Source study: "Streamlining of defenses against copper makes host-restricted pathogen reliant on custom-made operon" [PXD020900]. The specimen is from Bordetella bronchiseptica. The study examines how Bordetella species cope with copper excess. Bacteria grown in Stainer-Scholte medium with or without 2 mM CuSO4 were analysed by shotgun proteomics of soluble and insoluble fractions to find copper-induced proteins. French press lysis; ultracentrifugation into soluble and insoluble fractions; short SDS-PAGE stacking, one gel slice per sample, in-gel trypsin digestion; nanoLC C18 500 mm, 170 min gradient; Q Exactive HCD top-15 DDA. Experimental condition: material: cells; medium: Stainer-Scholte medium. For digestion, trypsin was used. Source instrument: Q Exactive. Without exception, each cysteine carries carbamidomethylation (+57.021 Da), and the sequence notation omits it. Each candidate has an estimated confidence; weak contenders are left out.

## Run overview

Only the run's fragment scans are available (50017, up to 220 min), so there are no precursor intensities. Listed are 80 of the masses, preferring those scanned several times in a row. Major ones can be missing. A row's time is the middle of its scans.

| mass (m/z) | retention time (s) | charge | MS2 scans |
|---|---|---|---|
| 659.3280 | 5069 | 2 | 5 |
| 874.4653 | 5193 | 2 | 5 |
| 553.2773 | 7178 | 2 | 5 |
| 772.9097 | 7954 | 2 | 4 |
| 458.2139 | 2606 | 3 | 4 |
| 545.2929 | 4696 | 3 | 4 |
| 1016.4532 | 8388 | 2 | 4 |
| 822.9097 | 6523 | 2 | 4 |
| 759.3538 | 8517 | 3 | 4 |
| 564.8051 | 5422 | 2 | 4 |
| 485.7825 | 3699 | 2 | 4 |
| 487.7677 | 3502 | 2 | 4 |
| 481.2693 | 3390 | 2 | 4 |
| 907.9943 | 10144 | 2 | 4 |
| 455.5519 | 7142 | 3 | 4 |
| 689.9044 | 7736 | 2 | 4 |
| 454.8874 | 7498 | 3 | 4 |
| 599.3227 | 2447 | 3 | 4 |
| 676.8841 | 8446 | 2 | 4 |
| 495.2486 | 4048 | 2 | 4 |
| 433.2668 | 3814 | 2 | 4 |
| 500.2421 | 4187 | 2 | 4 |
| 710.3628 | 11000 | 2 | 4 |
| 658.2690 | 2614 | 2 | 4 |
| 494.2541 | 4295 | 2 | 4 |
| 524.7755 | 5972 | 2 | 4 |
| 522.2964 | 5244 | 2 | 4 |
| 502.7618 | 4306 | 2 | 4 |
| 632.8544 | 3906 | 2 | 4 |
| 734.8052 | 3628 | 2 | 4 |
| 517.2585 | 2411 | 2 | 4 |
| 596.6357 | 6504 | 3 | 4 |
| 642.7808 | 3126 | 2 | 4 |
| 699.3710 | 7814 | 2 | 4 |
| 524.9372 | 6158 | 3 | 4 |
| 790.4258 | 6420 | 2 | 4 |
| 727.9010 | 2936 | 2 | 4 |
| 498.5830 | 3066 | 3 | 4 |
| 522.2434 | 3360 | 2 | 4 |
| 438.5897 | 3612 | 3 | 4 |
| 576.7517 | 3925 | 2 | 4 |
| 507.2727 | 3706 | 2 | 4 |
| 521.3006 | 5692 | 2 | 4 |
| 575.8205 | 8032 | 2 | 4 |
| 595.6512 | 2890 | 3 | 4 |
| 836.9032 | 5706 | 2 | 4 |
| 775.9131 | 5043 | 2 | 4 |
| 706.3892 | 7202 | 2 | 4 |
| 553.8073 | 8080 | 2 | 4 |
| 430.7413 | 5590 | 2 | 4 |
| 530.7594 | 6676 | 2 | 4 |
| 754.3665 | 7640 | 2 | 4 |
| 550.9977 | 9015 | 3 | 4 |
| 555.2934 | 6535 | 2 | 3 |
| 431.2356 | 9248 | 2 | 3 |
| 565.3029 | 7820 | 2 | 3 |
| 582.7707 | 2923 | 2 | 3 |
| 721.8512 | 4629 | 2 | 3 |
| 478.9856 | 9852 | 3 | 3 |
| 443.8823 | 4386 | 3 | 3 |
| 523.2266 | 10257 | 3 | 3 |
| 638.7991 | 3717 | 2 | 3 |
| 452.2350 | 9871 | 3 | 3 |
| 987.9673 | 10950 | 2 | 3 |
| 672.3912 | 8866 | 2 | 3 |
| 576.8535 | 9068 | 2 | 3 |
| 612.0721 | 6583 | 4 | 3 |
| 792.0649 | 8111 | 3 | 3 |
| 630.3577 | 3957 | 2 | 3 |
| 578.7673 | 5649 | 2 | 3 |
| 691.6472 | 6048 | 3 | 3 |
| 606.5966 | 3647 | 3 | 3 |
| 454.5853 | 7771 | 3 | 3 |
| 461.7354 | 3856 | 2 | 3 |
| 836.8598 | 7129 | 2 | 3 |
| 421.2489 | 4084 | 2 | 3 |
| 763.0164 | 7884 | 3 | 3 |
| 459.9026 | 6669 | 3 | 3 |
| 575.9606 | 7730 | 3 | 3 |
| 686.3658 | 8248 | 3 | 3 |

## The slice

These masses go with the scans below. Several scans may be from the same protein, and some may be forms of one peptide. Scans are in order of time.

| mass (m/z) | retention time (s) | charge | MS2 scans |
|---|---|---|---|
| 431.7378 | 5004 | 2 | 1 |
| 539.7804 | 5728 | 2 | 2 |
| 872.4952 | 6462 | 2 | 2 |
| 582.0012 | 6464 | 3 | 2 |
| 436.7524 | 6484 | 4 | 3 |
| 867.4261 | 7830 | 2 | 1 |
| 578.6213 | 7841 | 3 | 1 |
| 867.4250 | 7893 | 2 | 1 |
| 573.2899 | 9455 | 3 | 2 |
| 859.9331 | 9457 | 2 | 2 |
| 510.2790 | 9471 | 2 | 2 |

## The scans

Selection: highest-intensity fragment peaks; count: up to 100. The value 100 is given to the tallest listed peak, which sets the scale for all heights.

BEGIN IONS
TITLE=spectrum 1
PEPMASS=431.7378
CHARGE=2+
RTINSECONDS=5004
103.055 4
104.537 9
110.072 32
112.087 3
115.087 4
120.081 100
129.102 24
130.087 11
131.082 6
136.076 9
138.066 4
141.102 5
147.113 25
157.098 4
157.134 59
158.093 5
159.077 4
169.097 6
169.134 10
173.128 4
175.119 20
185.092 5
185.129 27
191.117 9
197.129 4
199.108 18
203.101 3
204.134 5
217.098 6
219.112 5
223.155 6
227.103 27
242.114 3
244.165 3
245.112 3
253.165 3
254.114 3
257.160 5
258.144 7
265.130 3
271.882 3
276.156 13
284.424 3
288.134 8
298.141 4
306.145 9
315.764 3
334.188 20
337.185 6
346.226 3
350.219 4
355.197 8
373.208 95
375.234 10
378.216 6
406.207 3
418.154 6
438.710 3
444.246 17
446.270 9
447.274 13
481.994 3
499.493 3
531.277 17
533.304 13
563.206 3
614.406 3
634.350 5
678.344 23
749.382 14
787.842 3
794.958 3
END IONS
Peak annotations: 147.113 = y1 | 276.156 = y2 | 373.208 = y3 | 444.246 = y4 | 531.277 = y5 | 678.344 = y6 | 749.382 = y7 | 185.129 = b2 | 129.102 = y1-H2O | 130.087 = y1-NH3 | 258.144 = y2-H2O | 355.197 = y3-H2O | 157.134 = a2 | 131.082 = int(SA-CO) | 141.102 = int(AP-CO) | 159.077 = int(SA) | 169.097 = int(AP) | 191.117 = int(AF-CO) | 199.108 = int(PE-CO) | 219.112 = int(AF) | 227.103 = int(PE) | 288.134 = int(AFS-H2O) | 298.141 = int(APE) | 306.145 = int(AFS) | 120.081 = immonium F
Sequences that fit:
- LAFSAPEK (confidence 99%)

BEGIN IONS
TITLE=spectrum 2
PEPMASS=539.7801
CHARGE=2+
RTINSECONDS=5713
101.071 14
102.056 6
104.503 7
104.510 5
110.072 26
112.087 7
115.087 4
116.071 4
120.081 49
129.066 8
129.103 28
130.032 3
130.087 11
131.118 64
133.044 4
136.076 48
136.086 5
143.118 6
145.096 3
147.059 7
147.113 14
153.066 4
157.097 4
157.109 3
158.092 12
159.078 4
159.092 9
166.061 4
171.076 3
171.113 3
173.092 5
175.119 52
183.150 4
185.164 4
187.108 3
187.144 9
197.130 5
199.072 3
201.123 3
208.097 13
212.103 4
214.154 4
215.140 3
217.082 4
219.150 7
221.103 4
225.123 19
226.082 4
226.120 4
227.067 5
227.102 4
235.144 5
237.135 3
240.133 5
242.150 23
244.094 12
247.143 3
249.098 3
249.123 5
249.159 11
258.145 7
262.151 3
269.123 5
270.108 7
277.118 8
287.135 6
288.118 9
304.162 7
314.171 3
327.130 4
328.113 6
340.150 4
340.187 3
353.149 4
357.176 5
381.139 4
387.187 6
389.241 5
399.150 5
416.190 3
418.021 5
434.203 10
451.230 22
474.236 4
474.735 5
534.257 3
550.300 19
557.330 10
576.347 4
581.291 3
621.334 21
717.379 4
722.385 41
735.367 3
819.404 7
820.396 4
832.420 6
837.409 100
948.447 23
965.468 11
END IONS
Peak annotations: 175.119 = y1 | 304.162 = y2 | 451.230 = y3 | 550.300 = y4 | 621.334 = y5 | 722.385 = y6 | 837.409 = y7 | 965.468 = y8 | 242.150 = b2 | 357.176 = b3 | 157.109 = y1-H2O | 158.092 = y1-NH3 | 287.135 = y2-NH3 | 434.203 = y3-NH3 | 819.404 = y7-H2O | 948.447 = y8-NH3 | 474.236 = y8-H2O²⁺ | 225.123 = b2-NH3 | 340.150 = b3-NH3 | 214.154 = a2 | 143.118 = int(AV-CO) | 145.096 = int(TA-CO) | 171.113 = int(AV) | 173.092 = int(TA) | 199.072 = int(DT-H2O) | 217.082 = int(DT) | 219.150 = int(VF-CO) | 244.094 = int(QD) | 247.143 = int(VF) | 249.123 = int(FE-CO) | 270.108 = int(DTA-H2O) | 277.118 = int(FE) | 288.118 = int(DTA) | 387.187 = int(DTAV) | 101.071 = immonium Q | 102.056 = immonium E | 112.087 = immonium R-NH3 | 120.081 = immonium F
Sequences that fit:
- LQDTAVFER (confidence 99%)

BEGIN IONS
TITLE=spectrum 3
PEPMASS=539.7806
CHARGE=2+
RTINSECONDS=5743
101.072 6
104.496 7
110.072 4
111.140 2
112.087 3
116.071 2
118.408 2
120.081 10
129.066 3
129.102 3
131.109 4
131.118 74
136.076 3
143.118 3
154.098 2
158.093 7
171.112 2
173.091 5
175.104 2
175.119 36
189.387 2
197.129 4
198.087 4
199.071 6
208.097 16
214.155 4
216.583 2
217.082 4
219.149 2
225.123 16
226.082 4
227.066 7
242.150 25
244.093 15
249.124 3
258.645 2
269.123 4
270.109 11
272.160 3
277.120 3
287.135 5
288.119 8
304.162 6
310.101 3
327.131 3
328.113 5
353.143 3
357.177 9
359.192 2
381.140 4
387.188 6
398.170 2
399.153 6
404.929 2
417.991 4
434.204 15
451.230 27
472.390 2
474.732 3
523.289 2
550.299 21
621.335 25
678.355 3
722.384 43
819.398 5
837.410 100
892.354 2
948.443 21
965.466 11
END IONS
Same precursor as scan 2. Shared peaks include that scan's y1, y2, y3, y4, y5, y6, y7 and y8.
Peak annotations: 175.119 = y1 | 304.162 = y2 | 451.230 = y3 | 550.299 = y4 | 621.335 = y5 | 722.384 = y6 | 837.410 = y7 | 965.466 = y8 | 242.150 = b2 | 357.177 = b3 | 158.093 = y1-NH3 | 287.135 = y2-NH3 | 434.204 = y3-NH3 | 819.398 = y7-H2O | 948.443 = y8-NH3 | 225.123 = b2-NH3 | 214.155 = a2 | 143.118 = int(AV-CO) | 171.112 = int(AV) | 173.091 = int(TA) | 199.071 = int(DT-H2O) | 217.082 = int(DT) | 244.093 = int(QD) | 249.124 = int(FE-CO) | 270.109 = int(DTA-H2O) | 272.160 = int(TAV) | 277.120 = int(FE) | 288.119 = int(DTA) | 387.188 = int(DTAV) | 101.072 = immonium Q | 112.087 = immonium R-NH3 | 120.081 = immonium F
Sequences that fit:
- LQDTAVFER (confidence 99%)

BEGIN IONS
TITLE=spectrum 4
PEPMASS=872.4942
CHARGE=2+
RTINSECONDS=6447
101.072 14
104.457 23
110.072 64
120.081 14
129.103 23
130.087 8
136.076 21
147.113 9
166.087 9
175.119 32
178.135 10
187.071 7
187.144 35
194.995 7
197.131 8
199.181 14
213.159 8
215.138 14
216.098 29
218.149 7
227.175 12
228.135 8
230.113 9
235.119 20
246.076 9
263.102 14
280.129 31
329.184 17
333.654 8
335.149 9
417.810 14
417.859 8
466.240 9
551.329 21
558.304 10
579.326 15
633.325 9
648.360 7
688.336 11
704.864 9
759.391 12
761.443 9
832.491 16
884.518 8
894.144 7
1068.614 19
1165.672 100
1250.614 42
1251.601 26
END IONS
Peak annotations: 175.119 = y1 | 832.491 = y8 | 1068.614 = y10 | 1165.672 = y11 | 227.175 = b2 | 579.326 = b5 | 199.181 = a2 | 551.329 = a5 | 329.184 = int(LSQ) | 466.240 = int(LSQH) | 101.072 = immonium Q | 110.072 = immonium H
Sequences that fit:
- LLSQHPHVALTAITSR (confidence 90%)

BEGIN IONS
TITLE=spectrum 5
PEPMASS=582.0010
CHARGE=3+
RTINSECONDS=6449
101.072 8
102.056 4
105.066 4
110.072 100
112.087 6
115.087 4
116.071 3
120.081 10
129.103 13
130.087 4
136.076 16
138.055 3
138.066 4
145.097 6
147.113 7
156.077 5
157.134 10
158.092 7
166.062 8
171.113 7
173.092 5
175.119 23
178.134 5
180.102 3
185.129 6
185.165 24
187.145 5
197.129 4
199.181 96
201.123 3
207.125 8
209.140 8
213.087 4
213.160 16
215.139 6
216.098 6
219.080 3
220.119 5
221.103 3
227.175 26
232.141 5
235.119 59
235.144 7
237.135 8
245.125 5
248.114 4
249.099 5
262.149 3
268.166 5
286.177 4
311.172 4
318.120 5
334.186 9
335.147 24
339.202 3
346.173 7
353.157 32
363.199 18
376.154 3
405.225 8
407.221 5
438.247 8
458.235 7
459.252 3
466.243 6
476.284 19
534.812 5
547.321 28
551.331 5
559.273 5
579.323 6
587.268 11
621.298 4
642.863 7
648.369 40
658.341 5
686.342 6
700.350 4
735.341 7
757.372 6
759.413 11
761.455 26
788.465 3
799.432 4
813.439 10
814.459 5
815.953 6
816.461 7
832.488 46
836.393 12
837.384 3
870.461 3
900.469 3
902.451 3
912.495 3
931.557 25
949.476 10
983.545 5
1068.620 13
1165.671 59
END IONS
The same neutral mass as scan 4, in a different charge state and at about the same time. Recurring here: scan 4's b2, b5, y1, y8, y10 and y11.
Peak annotations: 175.119 = y1 | 262.149 = y2 | 363.199 = y3 | 476.284 = y4 | 547.321 = y5 | 648.369 = y6 | 761.455 = y7 | 832.488 = y8 | 931.557 = y9 | 1068.620 = y10 | 534.812 = y10²⁺ | 1165.671 = y11 | 759.413 = y14²⁺ | 815.953 = y15²⁺ | 227.175 = b2 | 579.323 = b5 | 813.439 = b7 | 407.221 = b7²⁺ | 983.545 = b9 | 158.092 = y1-NH3 | 245.125 = y2-NH3 | 346.173 = y3-NH3 | 459.252 = y4-NH3 | 642.863 = y12-H2O²⁺ | 199.181 = a2 | 551.331 = a5 | 145.097 = int(TA-CO) | 157.134 = int(AL-CO) | 171.113 = int(VA) | 173.092 = int(TA) | 185.129 = int(AL) | 187.145 = int(LT-CO) | 197.129 = int(LT-H2O) | 201.123 = int(LS) | 207.125 = int(HP-CO) | 209.140 = int(HV-CO) | 215.139 = int(LT) | 216.098 = int(SQ) | 235.119 = int(HP) | 237.135 = int(HV) | 268.166 = int(ALT-H2O) | 286.177 = int(ALT) | 334.186 = int(PHV) | 335.147 = int(SQH-H2O) | 353.157 = int(SQH) | 405.225 = int(PHVA) | 466.243 = int(LSQH) | 101.072 = immonium Q | 110.072 = immonium H | 112.087 = immonium R-NH3 | 816.461 = y15²⁺ 13C
Sequences that fit:
- LLSQHPHVALTAITSR (confidence 99%)

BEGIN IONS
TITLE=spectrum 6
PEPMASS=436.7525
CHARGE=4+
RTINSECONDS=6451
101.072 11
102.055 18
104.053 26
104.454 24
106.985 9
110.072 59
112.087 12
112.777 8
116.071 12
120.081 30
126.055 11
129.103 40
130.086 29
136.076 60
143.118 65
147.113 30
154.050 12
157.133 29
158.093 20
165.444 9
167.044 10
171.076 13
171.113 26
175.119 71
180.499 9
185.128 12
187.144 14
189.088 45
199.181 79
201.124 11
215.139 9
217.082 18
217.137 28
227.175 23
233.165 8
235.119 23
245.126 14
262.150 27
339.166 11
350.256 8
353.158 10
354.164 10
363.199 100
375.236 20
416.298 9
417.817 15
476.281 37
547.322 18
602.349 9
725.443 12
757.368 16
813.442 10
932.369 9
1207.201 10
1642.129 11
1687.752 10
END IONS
The same neutral mass as scan 5, at another charge and at about the same time. The peaks in common include scan 5's b2, b7, y1, y2, y3, y4 and y5.
Peak annotations: 175.119 = y1 | 262.150 = y2 | 363.199 = y3 | 476.281 = y4 | 547.322 = y5 | 227.175 = b2 | 813.442 = b7 | 158.093 = y1-NH3 | 245.126 = y2-NH3 | 199.181 = a2 | 353.158 = int(SQH) | 101.072 = immonium Q | 110.072 = immonium H | 112.087 = immonium R-NH3
Sequences that fit:
- LLSQHPHVALTAITSR (confidence 90%)

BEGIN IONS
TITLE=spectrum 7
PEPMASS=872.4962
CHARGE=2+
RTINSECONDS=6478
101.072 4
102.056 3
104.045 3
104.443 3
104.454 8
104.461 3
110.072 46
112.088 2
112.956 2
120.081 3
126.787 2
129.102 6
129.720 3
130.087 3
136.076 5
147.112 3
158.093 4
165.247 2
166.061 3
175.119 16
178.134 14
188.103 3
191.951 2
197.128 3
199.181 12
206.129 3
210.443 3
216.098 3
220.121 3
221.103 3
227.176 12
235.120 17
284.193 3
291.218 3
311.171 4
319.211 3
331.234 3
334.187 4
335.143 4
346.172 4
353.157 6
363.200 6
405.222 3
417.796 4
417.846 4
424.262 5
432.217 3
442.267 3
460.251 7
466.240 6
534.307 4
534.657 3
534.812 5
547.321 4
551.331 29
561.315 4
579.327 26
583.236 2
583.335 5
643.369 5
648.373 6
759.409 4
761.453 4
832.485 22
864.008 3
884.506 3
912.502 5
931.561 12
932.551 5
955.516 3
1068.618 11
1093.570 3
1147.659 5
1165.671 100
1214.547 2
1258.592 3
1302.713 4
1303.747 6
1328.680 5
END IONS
Same neutral mass as scan 6, in a different charge state and at about the same time. Shared peaks include scan 6's b2, y1, y3 and y5.
Peak annotations: 175.119 = y1 | 363.200 = y3 | 547.321 = y5 | 648.373 = y6 | 761.453 = y7 | 832.485 = y8 | 931.561 = y9 | 1068.618 = y10 | 534.812 = y10²⁺ | 1165.671 = y11 | 583.335 = y11²⁺ | 759.409 = y14²⁺ | 227.176 = b2 | 442.267 = b4 | 579.327 = b5 | 912.502 = b8 | 158.093 = y1-NH3 | 346.172 = y3-NH3 | 1147.659 = y11-H2O | 561.315 = b5-H2O | 199.181 = a2 | 551.331 = a5 | 884.506 = a8 | 188.103 = int(SQ-CO) | 216.098 = int(SQ) | 235.120 = int(HP) | 334.187 = int(PHV) | 353.157 = int(SQH) | 405.222 = int(PHVA) | 466.240 = int(LSQH) | 101.072 = immonium Q | 110.072 = immonium H | 112.088 = immonium R-NH3
Sequences that fit:
- LLSQHPHVALTAITSR (confidence 99%)

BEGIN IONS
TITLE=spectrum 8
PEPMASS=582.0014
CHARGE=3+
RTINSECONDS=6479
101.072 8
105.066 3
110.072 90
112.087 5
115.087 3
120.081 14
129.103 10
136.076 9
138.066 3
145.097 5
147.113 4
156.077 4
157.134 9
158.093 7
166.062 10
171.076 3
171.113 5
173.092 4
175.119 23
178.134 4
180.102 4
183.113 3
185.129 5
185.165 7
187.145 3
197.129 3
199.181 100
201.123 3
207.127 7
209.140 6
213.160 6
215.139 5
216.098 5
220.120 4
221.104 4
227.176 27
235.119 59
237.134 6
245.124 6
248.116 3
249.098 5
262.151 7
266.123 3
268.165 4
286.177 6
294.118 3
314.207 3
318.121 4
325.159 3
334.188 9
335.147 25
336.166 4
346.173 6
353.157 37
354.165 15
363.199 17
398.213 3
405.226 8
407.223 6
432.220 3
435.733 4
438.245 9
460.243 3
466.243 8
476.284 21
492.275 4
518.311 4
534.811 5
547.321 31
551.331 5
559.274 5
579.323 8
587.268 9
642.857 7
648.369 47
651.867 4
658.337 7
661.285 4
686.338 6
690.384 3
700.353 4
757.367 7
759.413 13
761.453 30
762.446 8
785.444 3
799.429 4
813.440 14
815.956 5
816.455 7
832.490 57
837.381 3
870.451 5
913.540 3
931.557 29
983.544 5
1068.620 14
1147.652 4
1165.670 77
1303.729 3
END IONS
Same precursor as scan 5. Shared peaks include that scan's y7, y8, y9, y10, y10²⁺, y11, y14²⁺ and y15²⁺.
Peak annotations: 175.119 = y1 | 262.151 = y2 | 363.199 = y3 | 476.284 = y4 | 547.321 = y5 | 648.369 = y6 | 761.453 = y7 | 832.490 = y8 | 931.557 = y9 | 1068.620 = y10 | 534.811 = y10²⁺ | 1165.670 = y11 | 651.867 = y12²⁺ | 759.413 = y14²⁺ | 815.956 = y15²⁺ | 227.176 = b2 | 314.207 = b3 | 579.323 = b5 | 813.440 = b7 | 407.223 = b7²⁺ | 983.544 = b9 | 492.275 = b9²⁺ | 785.444 = b15²⁺ | 158.093 = y1-NH3 | 245.124 = y2-NH3 | 346.173 = y3-NH3 | 913.540 = y9-H2O | 1147.652 = y11-H2O | 642.857 = y12-H2O²⁺ | 398.213 = b7-H2O²⁺ | 199.181 = a2 | 551.331 = a5 | 145.097 = int(TA-CO) | 157.134 = int(AL-CO) | 171.113 = int(VA) | 173.092 = int(TA) | 183.113 = int(LS-H2O) | 185.129 = int(AL) | 187.145 = int(LT-CO) | 197.129 = int(LT-H2O) | 201.123 = int(LS) | 209.140 = int(HV-CO) | 215.139 = int(LT) | 216.098 = int(SQ) | 235.119 = int(HP) | 237.134 = int(HV) | 266.123 = int(QH) | 268.165 = int(ALT-H2O) | 286.177 = int(ALT) | 334.188 = int(PHV) | 335.147 = int(SQH-H2O) | 353.157 = int(SQH) | 405.226 = int(PHVA) | 466.243 = int(LSQH) | 518.311 = int(PHVAL) | 101.072 = immonium Q | 110.072 = immonium H | 112.087 = immonium R-NH3 | 816.455 = y15²⁺ 13C
Sequences that fit:
- LLSQHPHVALTAITSR (confidence 99%)

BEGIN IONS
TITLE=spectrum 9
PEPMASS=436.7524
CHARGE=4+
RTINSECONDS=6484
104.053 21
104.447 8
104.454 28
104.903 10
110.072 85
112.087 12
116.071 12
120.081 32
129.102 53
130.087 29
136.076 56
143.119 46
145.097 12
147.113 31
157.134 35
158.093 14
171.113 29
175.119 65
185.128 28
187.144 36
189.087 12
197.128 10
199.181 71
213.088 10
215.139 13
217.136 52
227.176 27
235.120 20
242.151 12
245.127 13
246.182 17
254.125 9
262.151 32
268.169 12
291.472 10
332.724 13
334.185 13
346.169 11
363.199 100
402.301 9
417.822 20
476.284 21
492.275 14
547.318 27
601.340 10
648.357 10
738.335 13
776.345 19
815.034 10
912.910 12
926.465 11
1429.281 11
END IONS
The same precursor as scan 6. The peaks in common include that scan's b2, y1, y2, y3, y4 and y5.
Peak annotations: 175.119 = y1 | 262.151 = y2 | 363.199 = y3 | 476.284 = y4 | 547.318 = y5 | 227.176 = b2 | 492.275 = b9²⁺ | 158.093 = y1-NH3 | 245.127 = y2-NH3 | 346.169 = y3-NH3 | 199.181 = a2 | 334.185 = int(PHV) | 110.072 = immonium H | 112.087 = immonium R-NH3
Sequences that fit:
- LLSQHPHVALTAITSR (confidence 99%)

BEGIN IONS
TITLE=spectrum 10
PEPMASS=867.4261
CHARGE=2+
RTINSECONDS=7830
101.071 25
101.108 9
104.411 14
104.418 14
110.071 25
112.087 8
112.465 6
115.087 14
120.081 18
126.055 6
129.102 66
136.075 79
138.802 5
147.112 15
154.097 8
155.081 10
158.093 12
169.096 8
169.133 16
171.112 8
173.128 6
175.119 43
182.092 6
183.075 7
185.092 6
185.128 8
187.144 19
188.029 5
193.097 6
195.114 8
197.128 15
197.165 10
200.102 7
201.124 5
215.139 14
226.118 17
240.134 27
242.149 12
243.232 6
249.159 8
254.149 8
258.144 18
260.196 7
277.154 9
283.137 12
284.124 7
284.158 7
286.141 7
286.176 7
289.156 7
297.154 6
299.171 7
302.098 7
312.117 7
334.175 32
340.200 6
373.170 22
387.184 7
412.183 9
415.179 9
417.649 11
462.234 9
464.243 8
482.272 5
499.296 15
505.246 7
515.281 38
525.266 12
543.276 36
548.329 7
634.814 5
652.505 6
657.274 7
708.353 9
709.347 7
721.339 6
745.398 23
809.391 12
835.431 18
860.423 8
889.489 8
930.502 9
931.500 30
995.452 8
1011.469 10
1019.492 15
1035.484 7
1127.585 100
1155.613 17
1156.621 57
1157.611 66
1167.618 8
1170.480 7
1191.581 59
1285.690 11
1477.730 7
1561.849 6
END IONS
Peak annotations: 175.119 = y1 | 499.296 = y4 | 809.391 = y6 | 995.452 = y8 | 1191.581 = y10 | 258.144 = b2 | 373.170 = b3 | 543.276 = b5 | 158.093 = y1-NH3 | 482.272 = y4-NH3 | 745.398 = y6-CH4SO | 860.423 = y7-CH4SO | 1127.585 = y10-CH4SO | 240.134 = b2-H2O | 412.183 = b4-H2O | 525.266 = b5-H2O | 101.108 = a1 | 515.281 = a5 | 835.431 = precursor-CH4SO²⁺ | 286.141 = int(DGL) | 302.098 = int(EDG) | 415.179 = int(EDGL) | 112.087 = immonium R-NH3 | 136.075 = immonium Y
Sequences that fit:
- KEDGLPVADM[Oxidation]YPNLR (confidence 99%)

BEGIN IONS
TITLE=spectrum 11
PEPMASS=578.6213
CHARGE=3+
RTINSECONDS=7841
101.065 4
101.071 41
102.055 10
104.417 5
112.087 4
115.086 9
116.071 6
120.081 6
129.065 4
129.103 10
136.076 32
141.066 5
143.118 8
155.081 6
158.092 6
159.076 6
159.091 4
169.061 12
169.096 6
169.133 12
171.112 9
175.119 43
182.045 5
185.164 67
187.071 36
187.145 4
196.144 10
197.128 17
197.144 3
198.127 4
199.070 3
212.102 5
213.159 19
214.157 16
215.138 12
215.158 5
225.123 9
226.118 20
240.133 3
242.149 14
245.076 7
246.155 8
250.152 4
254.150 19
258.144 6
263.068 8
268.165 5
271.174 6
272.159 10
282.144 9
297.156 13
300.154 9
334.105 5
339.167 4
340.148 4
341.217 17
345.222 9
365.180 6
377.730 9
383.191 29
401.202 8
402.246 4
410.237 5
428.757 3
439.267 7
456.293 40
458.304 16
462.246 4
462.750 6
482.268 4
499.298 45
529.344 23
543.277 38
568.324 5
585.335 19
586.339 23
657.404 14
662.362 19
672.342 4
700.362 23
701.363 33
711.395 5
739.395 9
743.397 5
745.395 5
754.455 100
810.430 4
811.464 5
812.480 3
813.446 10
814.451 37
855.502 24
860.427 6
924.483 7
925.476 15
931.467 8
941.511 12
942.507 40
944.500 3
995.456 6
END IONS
Same neutral mass as scan 10, at another charge and at about the same time. The peaks in common include that scan's b2, b5, y1, y4 and y8.
Peak annotations: 175.119 = y1 | 402.246 = y3 | 499.298 = y4 | 250.152 = y4²⁺ | 662.362 = y5 | 995.456 = y8 | 258.144 = b2 | 543.277 = b5 | 739.395 = b7 | 810.430 = b8 | 158.092 = y1-NH3 | 271.174 = y2-NH3 | 482.268 = y4-NH3 | 745.395 = y6-CH4SO | 860.427 = y7-CH4SO | 931.467 = y8-CH4SO | 672.342 = y12-H2O²⁺ | 240.133 = b2-H2O | 102.055 = immonium E | 112.087 = immonium R-NH3 | 136.076 = immonium Y
Sequences that fit:
- KEDGLPVADM[Oxidation]YPNLR (confidence 99%)
Further peaks fit a co-eluting peptide: VIQIDEPAIR (2+, m/z 577.33): 213.159 = b2 | 341.217 = b3 | 456.293 = y4 | 585.335 = y5 | 700.362 = y6 | 813.446 = y7

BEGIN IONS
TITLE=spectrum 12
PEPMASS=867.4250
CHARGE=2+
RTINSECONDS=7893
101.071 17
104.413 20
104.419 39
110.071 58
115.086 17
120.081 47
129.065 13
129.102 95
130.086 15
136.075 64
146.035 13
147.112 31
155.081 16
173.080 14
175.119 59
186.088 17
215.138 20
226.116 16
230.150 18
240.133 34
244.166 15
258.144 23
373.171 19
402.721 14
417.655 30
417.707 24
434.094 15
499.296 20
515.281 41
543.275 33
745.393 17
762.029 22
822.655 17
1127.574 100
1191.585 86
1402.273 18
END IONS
The same precursor as scan 10. The peaks in common include that scan's b2, b3, b5, y1, y4 and y10.
Peak annotations: 175.119 = y1 | 499.296 = y4 | 1191.585 = y10 | 258.144 = b2 | 373.171 = b3 | 543.275 = b5 | 745.393 = y6-CH4SO | 1127.574 = y10-CH4SO | 240.133 = b2-H2O | 230.150 = a2 | 515.281 = a5 | 136.075 = immonium Y
Sequences that fit:
- KEDGLPVADM[Oxidation]YPNLR (confidence 90%)

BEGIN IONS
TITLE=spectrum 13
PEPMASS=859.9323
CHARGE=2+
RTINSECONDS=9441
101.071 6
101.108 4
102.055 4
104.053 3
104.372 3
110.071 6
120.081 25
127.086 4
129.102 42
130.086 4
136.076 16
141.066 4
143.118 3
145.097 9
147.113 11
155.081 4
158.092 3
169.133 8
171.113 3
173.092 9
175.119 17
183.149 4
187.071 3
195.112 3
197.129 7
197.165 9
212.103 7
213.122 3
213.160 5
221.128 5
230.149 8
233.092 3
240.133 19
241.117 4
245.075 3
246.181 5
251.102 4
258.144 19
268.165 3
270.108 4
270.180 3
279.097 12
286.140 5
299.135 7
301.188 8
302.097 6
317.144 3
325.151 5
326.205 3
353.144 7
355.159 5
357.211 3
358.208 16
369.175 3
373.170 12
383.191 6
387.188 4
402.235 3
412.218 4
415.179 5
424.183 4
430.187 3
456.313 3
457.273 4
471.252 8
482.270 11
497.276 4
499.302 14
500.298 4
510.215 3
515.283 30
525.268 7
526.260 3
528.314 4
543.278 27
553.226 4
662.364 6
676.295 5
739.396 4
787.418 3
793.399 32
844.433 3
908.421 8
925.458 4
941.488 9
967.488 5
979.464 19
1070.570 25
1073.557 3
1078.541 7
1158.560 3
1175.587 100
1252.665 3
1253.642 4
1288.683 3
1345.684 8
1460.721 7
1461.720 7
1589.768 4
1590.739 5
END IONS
Peak annotations: 175.119 = y1 | 499.302 = y4 | 662.364 = y5 | 793.399 = y6 | 908.421 = y7 | 979.464 = y8 | 1078.541 = y9 | 1175.587 = y10 | 1288.683 = y11 | 1345.684 = y12 | 1460.721 = y13 | 1589.768 = y14 | 258.144 = b2 | 373.170 = b3 | 430.187 = b4 | 543.278 = b5 | 739.396 = b7 | 925.458 = b9 | 158.092 = y1-NH3 | 482.270 = y4-NH3 | 1158.560 = y10-NH3 | 240.133 = b2-H2O | 241.117 = b2-NH3 | 355.159 = b3-H2O | 525.268 = b5-H2O | 526.260 = b5-NH3 | 101.108 = a1 | 230.149 = a2 | 515.283 = a5 | 143.118 = int(GL-CO) | 169.133 = int(PV-CO) | 171.113 = int(GL) | 187.071 = int(AD) | 197.129 = int(PV) | 212.103 = int(PN) | 245.075 = int(ED) | 268.165 = int(GLP) | 286.140 = int(DGL) | 302.097 = int(EDG) | 383.191 = int(DGLP) | 415.179 = int(EDGL) | 102.055 = immonium E | 104.053 = immonium M | 136.076 = immonium Y | 1461.720 = y13 13C
Sequences that fit:
- KEDGLPVADMYPNLR at M+1 (confidence 99%)

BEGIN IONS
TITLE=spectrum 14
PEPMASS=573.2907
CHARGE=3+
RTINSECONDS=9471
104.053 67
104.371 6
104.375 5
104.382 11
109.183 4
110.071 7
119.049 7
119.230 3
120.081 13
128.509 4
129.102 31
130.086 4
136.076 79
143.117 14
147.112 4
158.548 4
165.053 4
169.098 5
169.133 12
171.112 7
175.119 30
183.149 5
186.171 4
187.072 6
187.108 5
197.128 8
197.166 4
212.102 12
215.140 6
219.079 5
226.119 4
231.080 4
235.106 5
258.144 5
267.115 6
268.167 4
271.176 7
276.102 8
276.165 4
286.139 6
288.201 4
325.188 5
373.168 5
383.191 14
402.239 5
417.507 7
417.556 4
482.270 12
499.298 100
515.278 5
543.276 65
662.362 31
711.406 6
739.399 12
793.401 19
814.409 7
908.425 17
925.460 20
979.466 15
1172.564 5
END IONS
Relative to scan 12, the neutral mass is about 15.99 Da lighter. Shared peaks include that scan's b2, b3, b5, y1 and y4.
Peak annotations: 175.119 = y1 | 288.201 = y2 | 499.298 = y4 | 662.362 = y5 | 793.401 = y6 | 908.425 = y7 | 979.466 = y8 | 258.144 = b2 | 373.168 = b3 | 543.276 = b5 | 739.399 = b7 | 925.460 = b9 | 271.176 = y2-NH3 | 482.270 = y4-NH3 | 515.278 = a5 | 711.406 = a7 | 143.117 = int(GL-CO) | 169.133 = int(PV-CO) | 171.112 = int(GL) | 187.072 = int(AD) | 197.128 = int(PV) | 212.102 = int(PN) | 268.167 = int(GLP) | 286.139 = int(DGL) | 325.188 = int(PNL) | 383.191 = int(DGLP) | 104.053 = immonium M | 136.076 = immonium Y
Sequences that fit:
- KEDGLPVADMYPNLR (confidence 99%)

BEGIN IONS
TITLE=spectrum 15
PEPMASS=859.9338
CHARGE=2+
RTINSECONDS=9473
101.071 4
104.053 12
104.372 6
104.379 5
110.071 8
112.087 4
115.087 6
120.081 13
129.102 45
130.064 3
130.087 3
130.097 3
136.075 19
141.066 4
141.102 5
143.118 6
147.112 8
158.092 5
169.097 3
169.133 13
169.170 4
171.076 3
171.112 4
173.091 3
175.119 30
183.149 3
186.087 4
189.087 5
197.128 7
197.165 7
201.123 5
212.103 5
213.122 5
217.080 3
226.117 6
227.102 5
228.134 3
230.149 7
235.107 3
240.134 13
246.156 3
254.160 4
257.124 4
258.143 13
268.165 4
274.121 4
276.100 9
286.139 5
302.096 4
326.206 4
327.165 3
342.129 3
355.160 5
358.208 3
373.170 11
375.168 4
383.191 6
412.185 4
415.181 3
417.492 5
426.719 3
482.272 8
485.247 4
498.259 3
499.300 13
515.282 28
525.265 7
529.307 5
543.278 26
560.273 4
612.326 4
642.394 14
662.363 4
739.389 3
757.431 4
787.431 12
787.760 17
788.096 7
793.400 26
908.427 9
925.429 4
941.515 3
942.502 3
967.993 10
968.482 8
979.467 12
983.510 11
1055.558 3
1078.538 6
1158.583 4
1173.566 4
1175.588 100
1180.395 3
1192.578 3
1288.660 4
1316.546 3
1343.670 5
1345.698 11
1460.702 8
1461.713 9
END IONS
Peak annotations: 175.119 = y1 | 499.300 = y4 | 662.363 = y5 | 793.400 = y6 | 908.427 = y7 | 979.467 = y8 | 1078.538 = y9 | 1175.588 = y10 | 1288.660 = y11 | 1345.698 = y12 | 1460.702 = y13 | 258.143 = b2 | 373.170 = b3 | 543.278 = b5 | 739.389 = b7 | 158.092 = y1-NH3 | 482.272 = y4-NH3 | 240.134 = b2-H2O | 355.160 = b3-H2O | 412.185 = b4-H2O | 525.265 = b5-H2O | 230.149 = a2 | 515.282 = a5 | 143.118 = int(GL-CO) | 169.133 = int(PV-CO) | 171.112 = int(GL) | 197.128 = int(PV) | 212.103 = int(PN) | 228.134 = int(NL) | 268.165 = int(GLP) | 286.139 = int(DGL) | 302.096 = int(EDG) | 375.168 = int(YPN) | 383.191 = int(DGLP) | 415.181 = int(EDGL) | 104.053 = immonium M | 112.087 = immonium R-NH3 | 136.075 = immonium Y | 1461.713 = y13 13C
Sequences that fit:
- KEDGLPVADMYPNLR at M+1 (confidence 99%)

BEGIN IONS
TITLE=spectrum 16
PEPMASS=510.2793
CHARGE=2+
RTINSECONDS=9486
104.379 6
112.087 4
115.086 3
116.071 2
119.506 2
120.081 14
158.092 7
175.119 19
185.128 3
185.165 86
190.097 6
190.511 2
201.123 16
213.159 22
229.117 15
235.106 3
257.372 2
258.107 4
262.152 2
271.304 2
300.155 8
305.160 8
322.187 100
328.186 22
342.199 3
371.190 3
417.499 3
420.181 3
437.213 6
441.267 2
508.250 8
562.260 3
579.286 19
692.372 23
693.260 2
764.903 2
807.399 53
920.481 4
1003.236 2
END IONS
Peak annotations: 175.119 = y1 | 322.187 = y2 | 437.213 = y3 | 508.250 = y4 | 579.286 = y5 | 692.372 = y6 | 807.399 = y7 | 920.481 = y8 | 213.159 = b2 | 328.186 = b3 | 441.267 = b4 | 158.092 = y1-NH3 | 305.160 = y2-NH3 | 562.260 = y5-NH3 | 185.165 = a2 | 185.128 = int(LA) | 201.123 = int(ID-CO) | 229.117 = int(ID) | 258.107 = int(AAD) | 300.155 = int(DLA) | 342.199 = int(IDL) | 371.190 = int(DLAA) | 112.087 = immonium R-NH3 | 120.081 = immonium F
Sequences that fit:
- VIDLAADFR (confidence 99%)

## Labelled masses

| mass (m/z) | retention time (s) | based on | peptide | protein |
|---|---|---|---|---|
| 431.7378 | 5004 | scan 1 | LAFSAPEK | argC |
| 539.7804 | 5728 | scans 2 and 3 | LQDTAVFER | argC |
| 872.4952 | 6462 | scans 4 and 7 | LLSQHPHVALTAITSR | argC |
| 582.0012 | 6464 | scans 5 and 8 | LLSQHPHVALTAITSR | argC |
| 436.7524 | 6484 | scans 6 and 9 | LLSQHPHVALTAITSR | argC |
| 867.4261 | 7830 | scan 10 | KEDGLPVADM[Oxidation]YPNLR | argC |
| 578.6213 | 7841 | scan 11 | KEDGLPVADM[Oxidation]YPNLR | argC |
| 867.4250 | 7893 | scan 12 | KEDGLPVADM[Oxidation]YPNLR | argC |
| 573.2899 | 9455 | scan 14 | KEDGLPVADMYPNLR | argC |
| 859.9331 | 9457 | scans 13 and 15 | KEDGLPVADMYPNLR at M+1 | argC |
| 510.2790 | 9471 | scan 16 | VIDLAADFR | argC |

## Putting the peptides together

- Scans 1, 2, 3, 4, 5, 6, 7, 8, 9, 10, 11, 12, 13, 14, 15 and 16: 5 peptides of N-acetyl-gamma-glutamyl-phosphate reductase (argC, Q7WFC5). These scans cover residues 27-57, 62-69 and 101-118 of its 354 residues.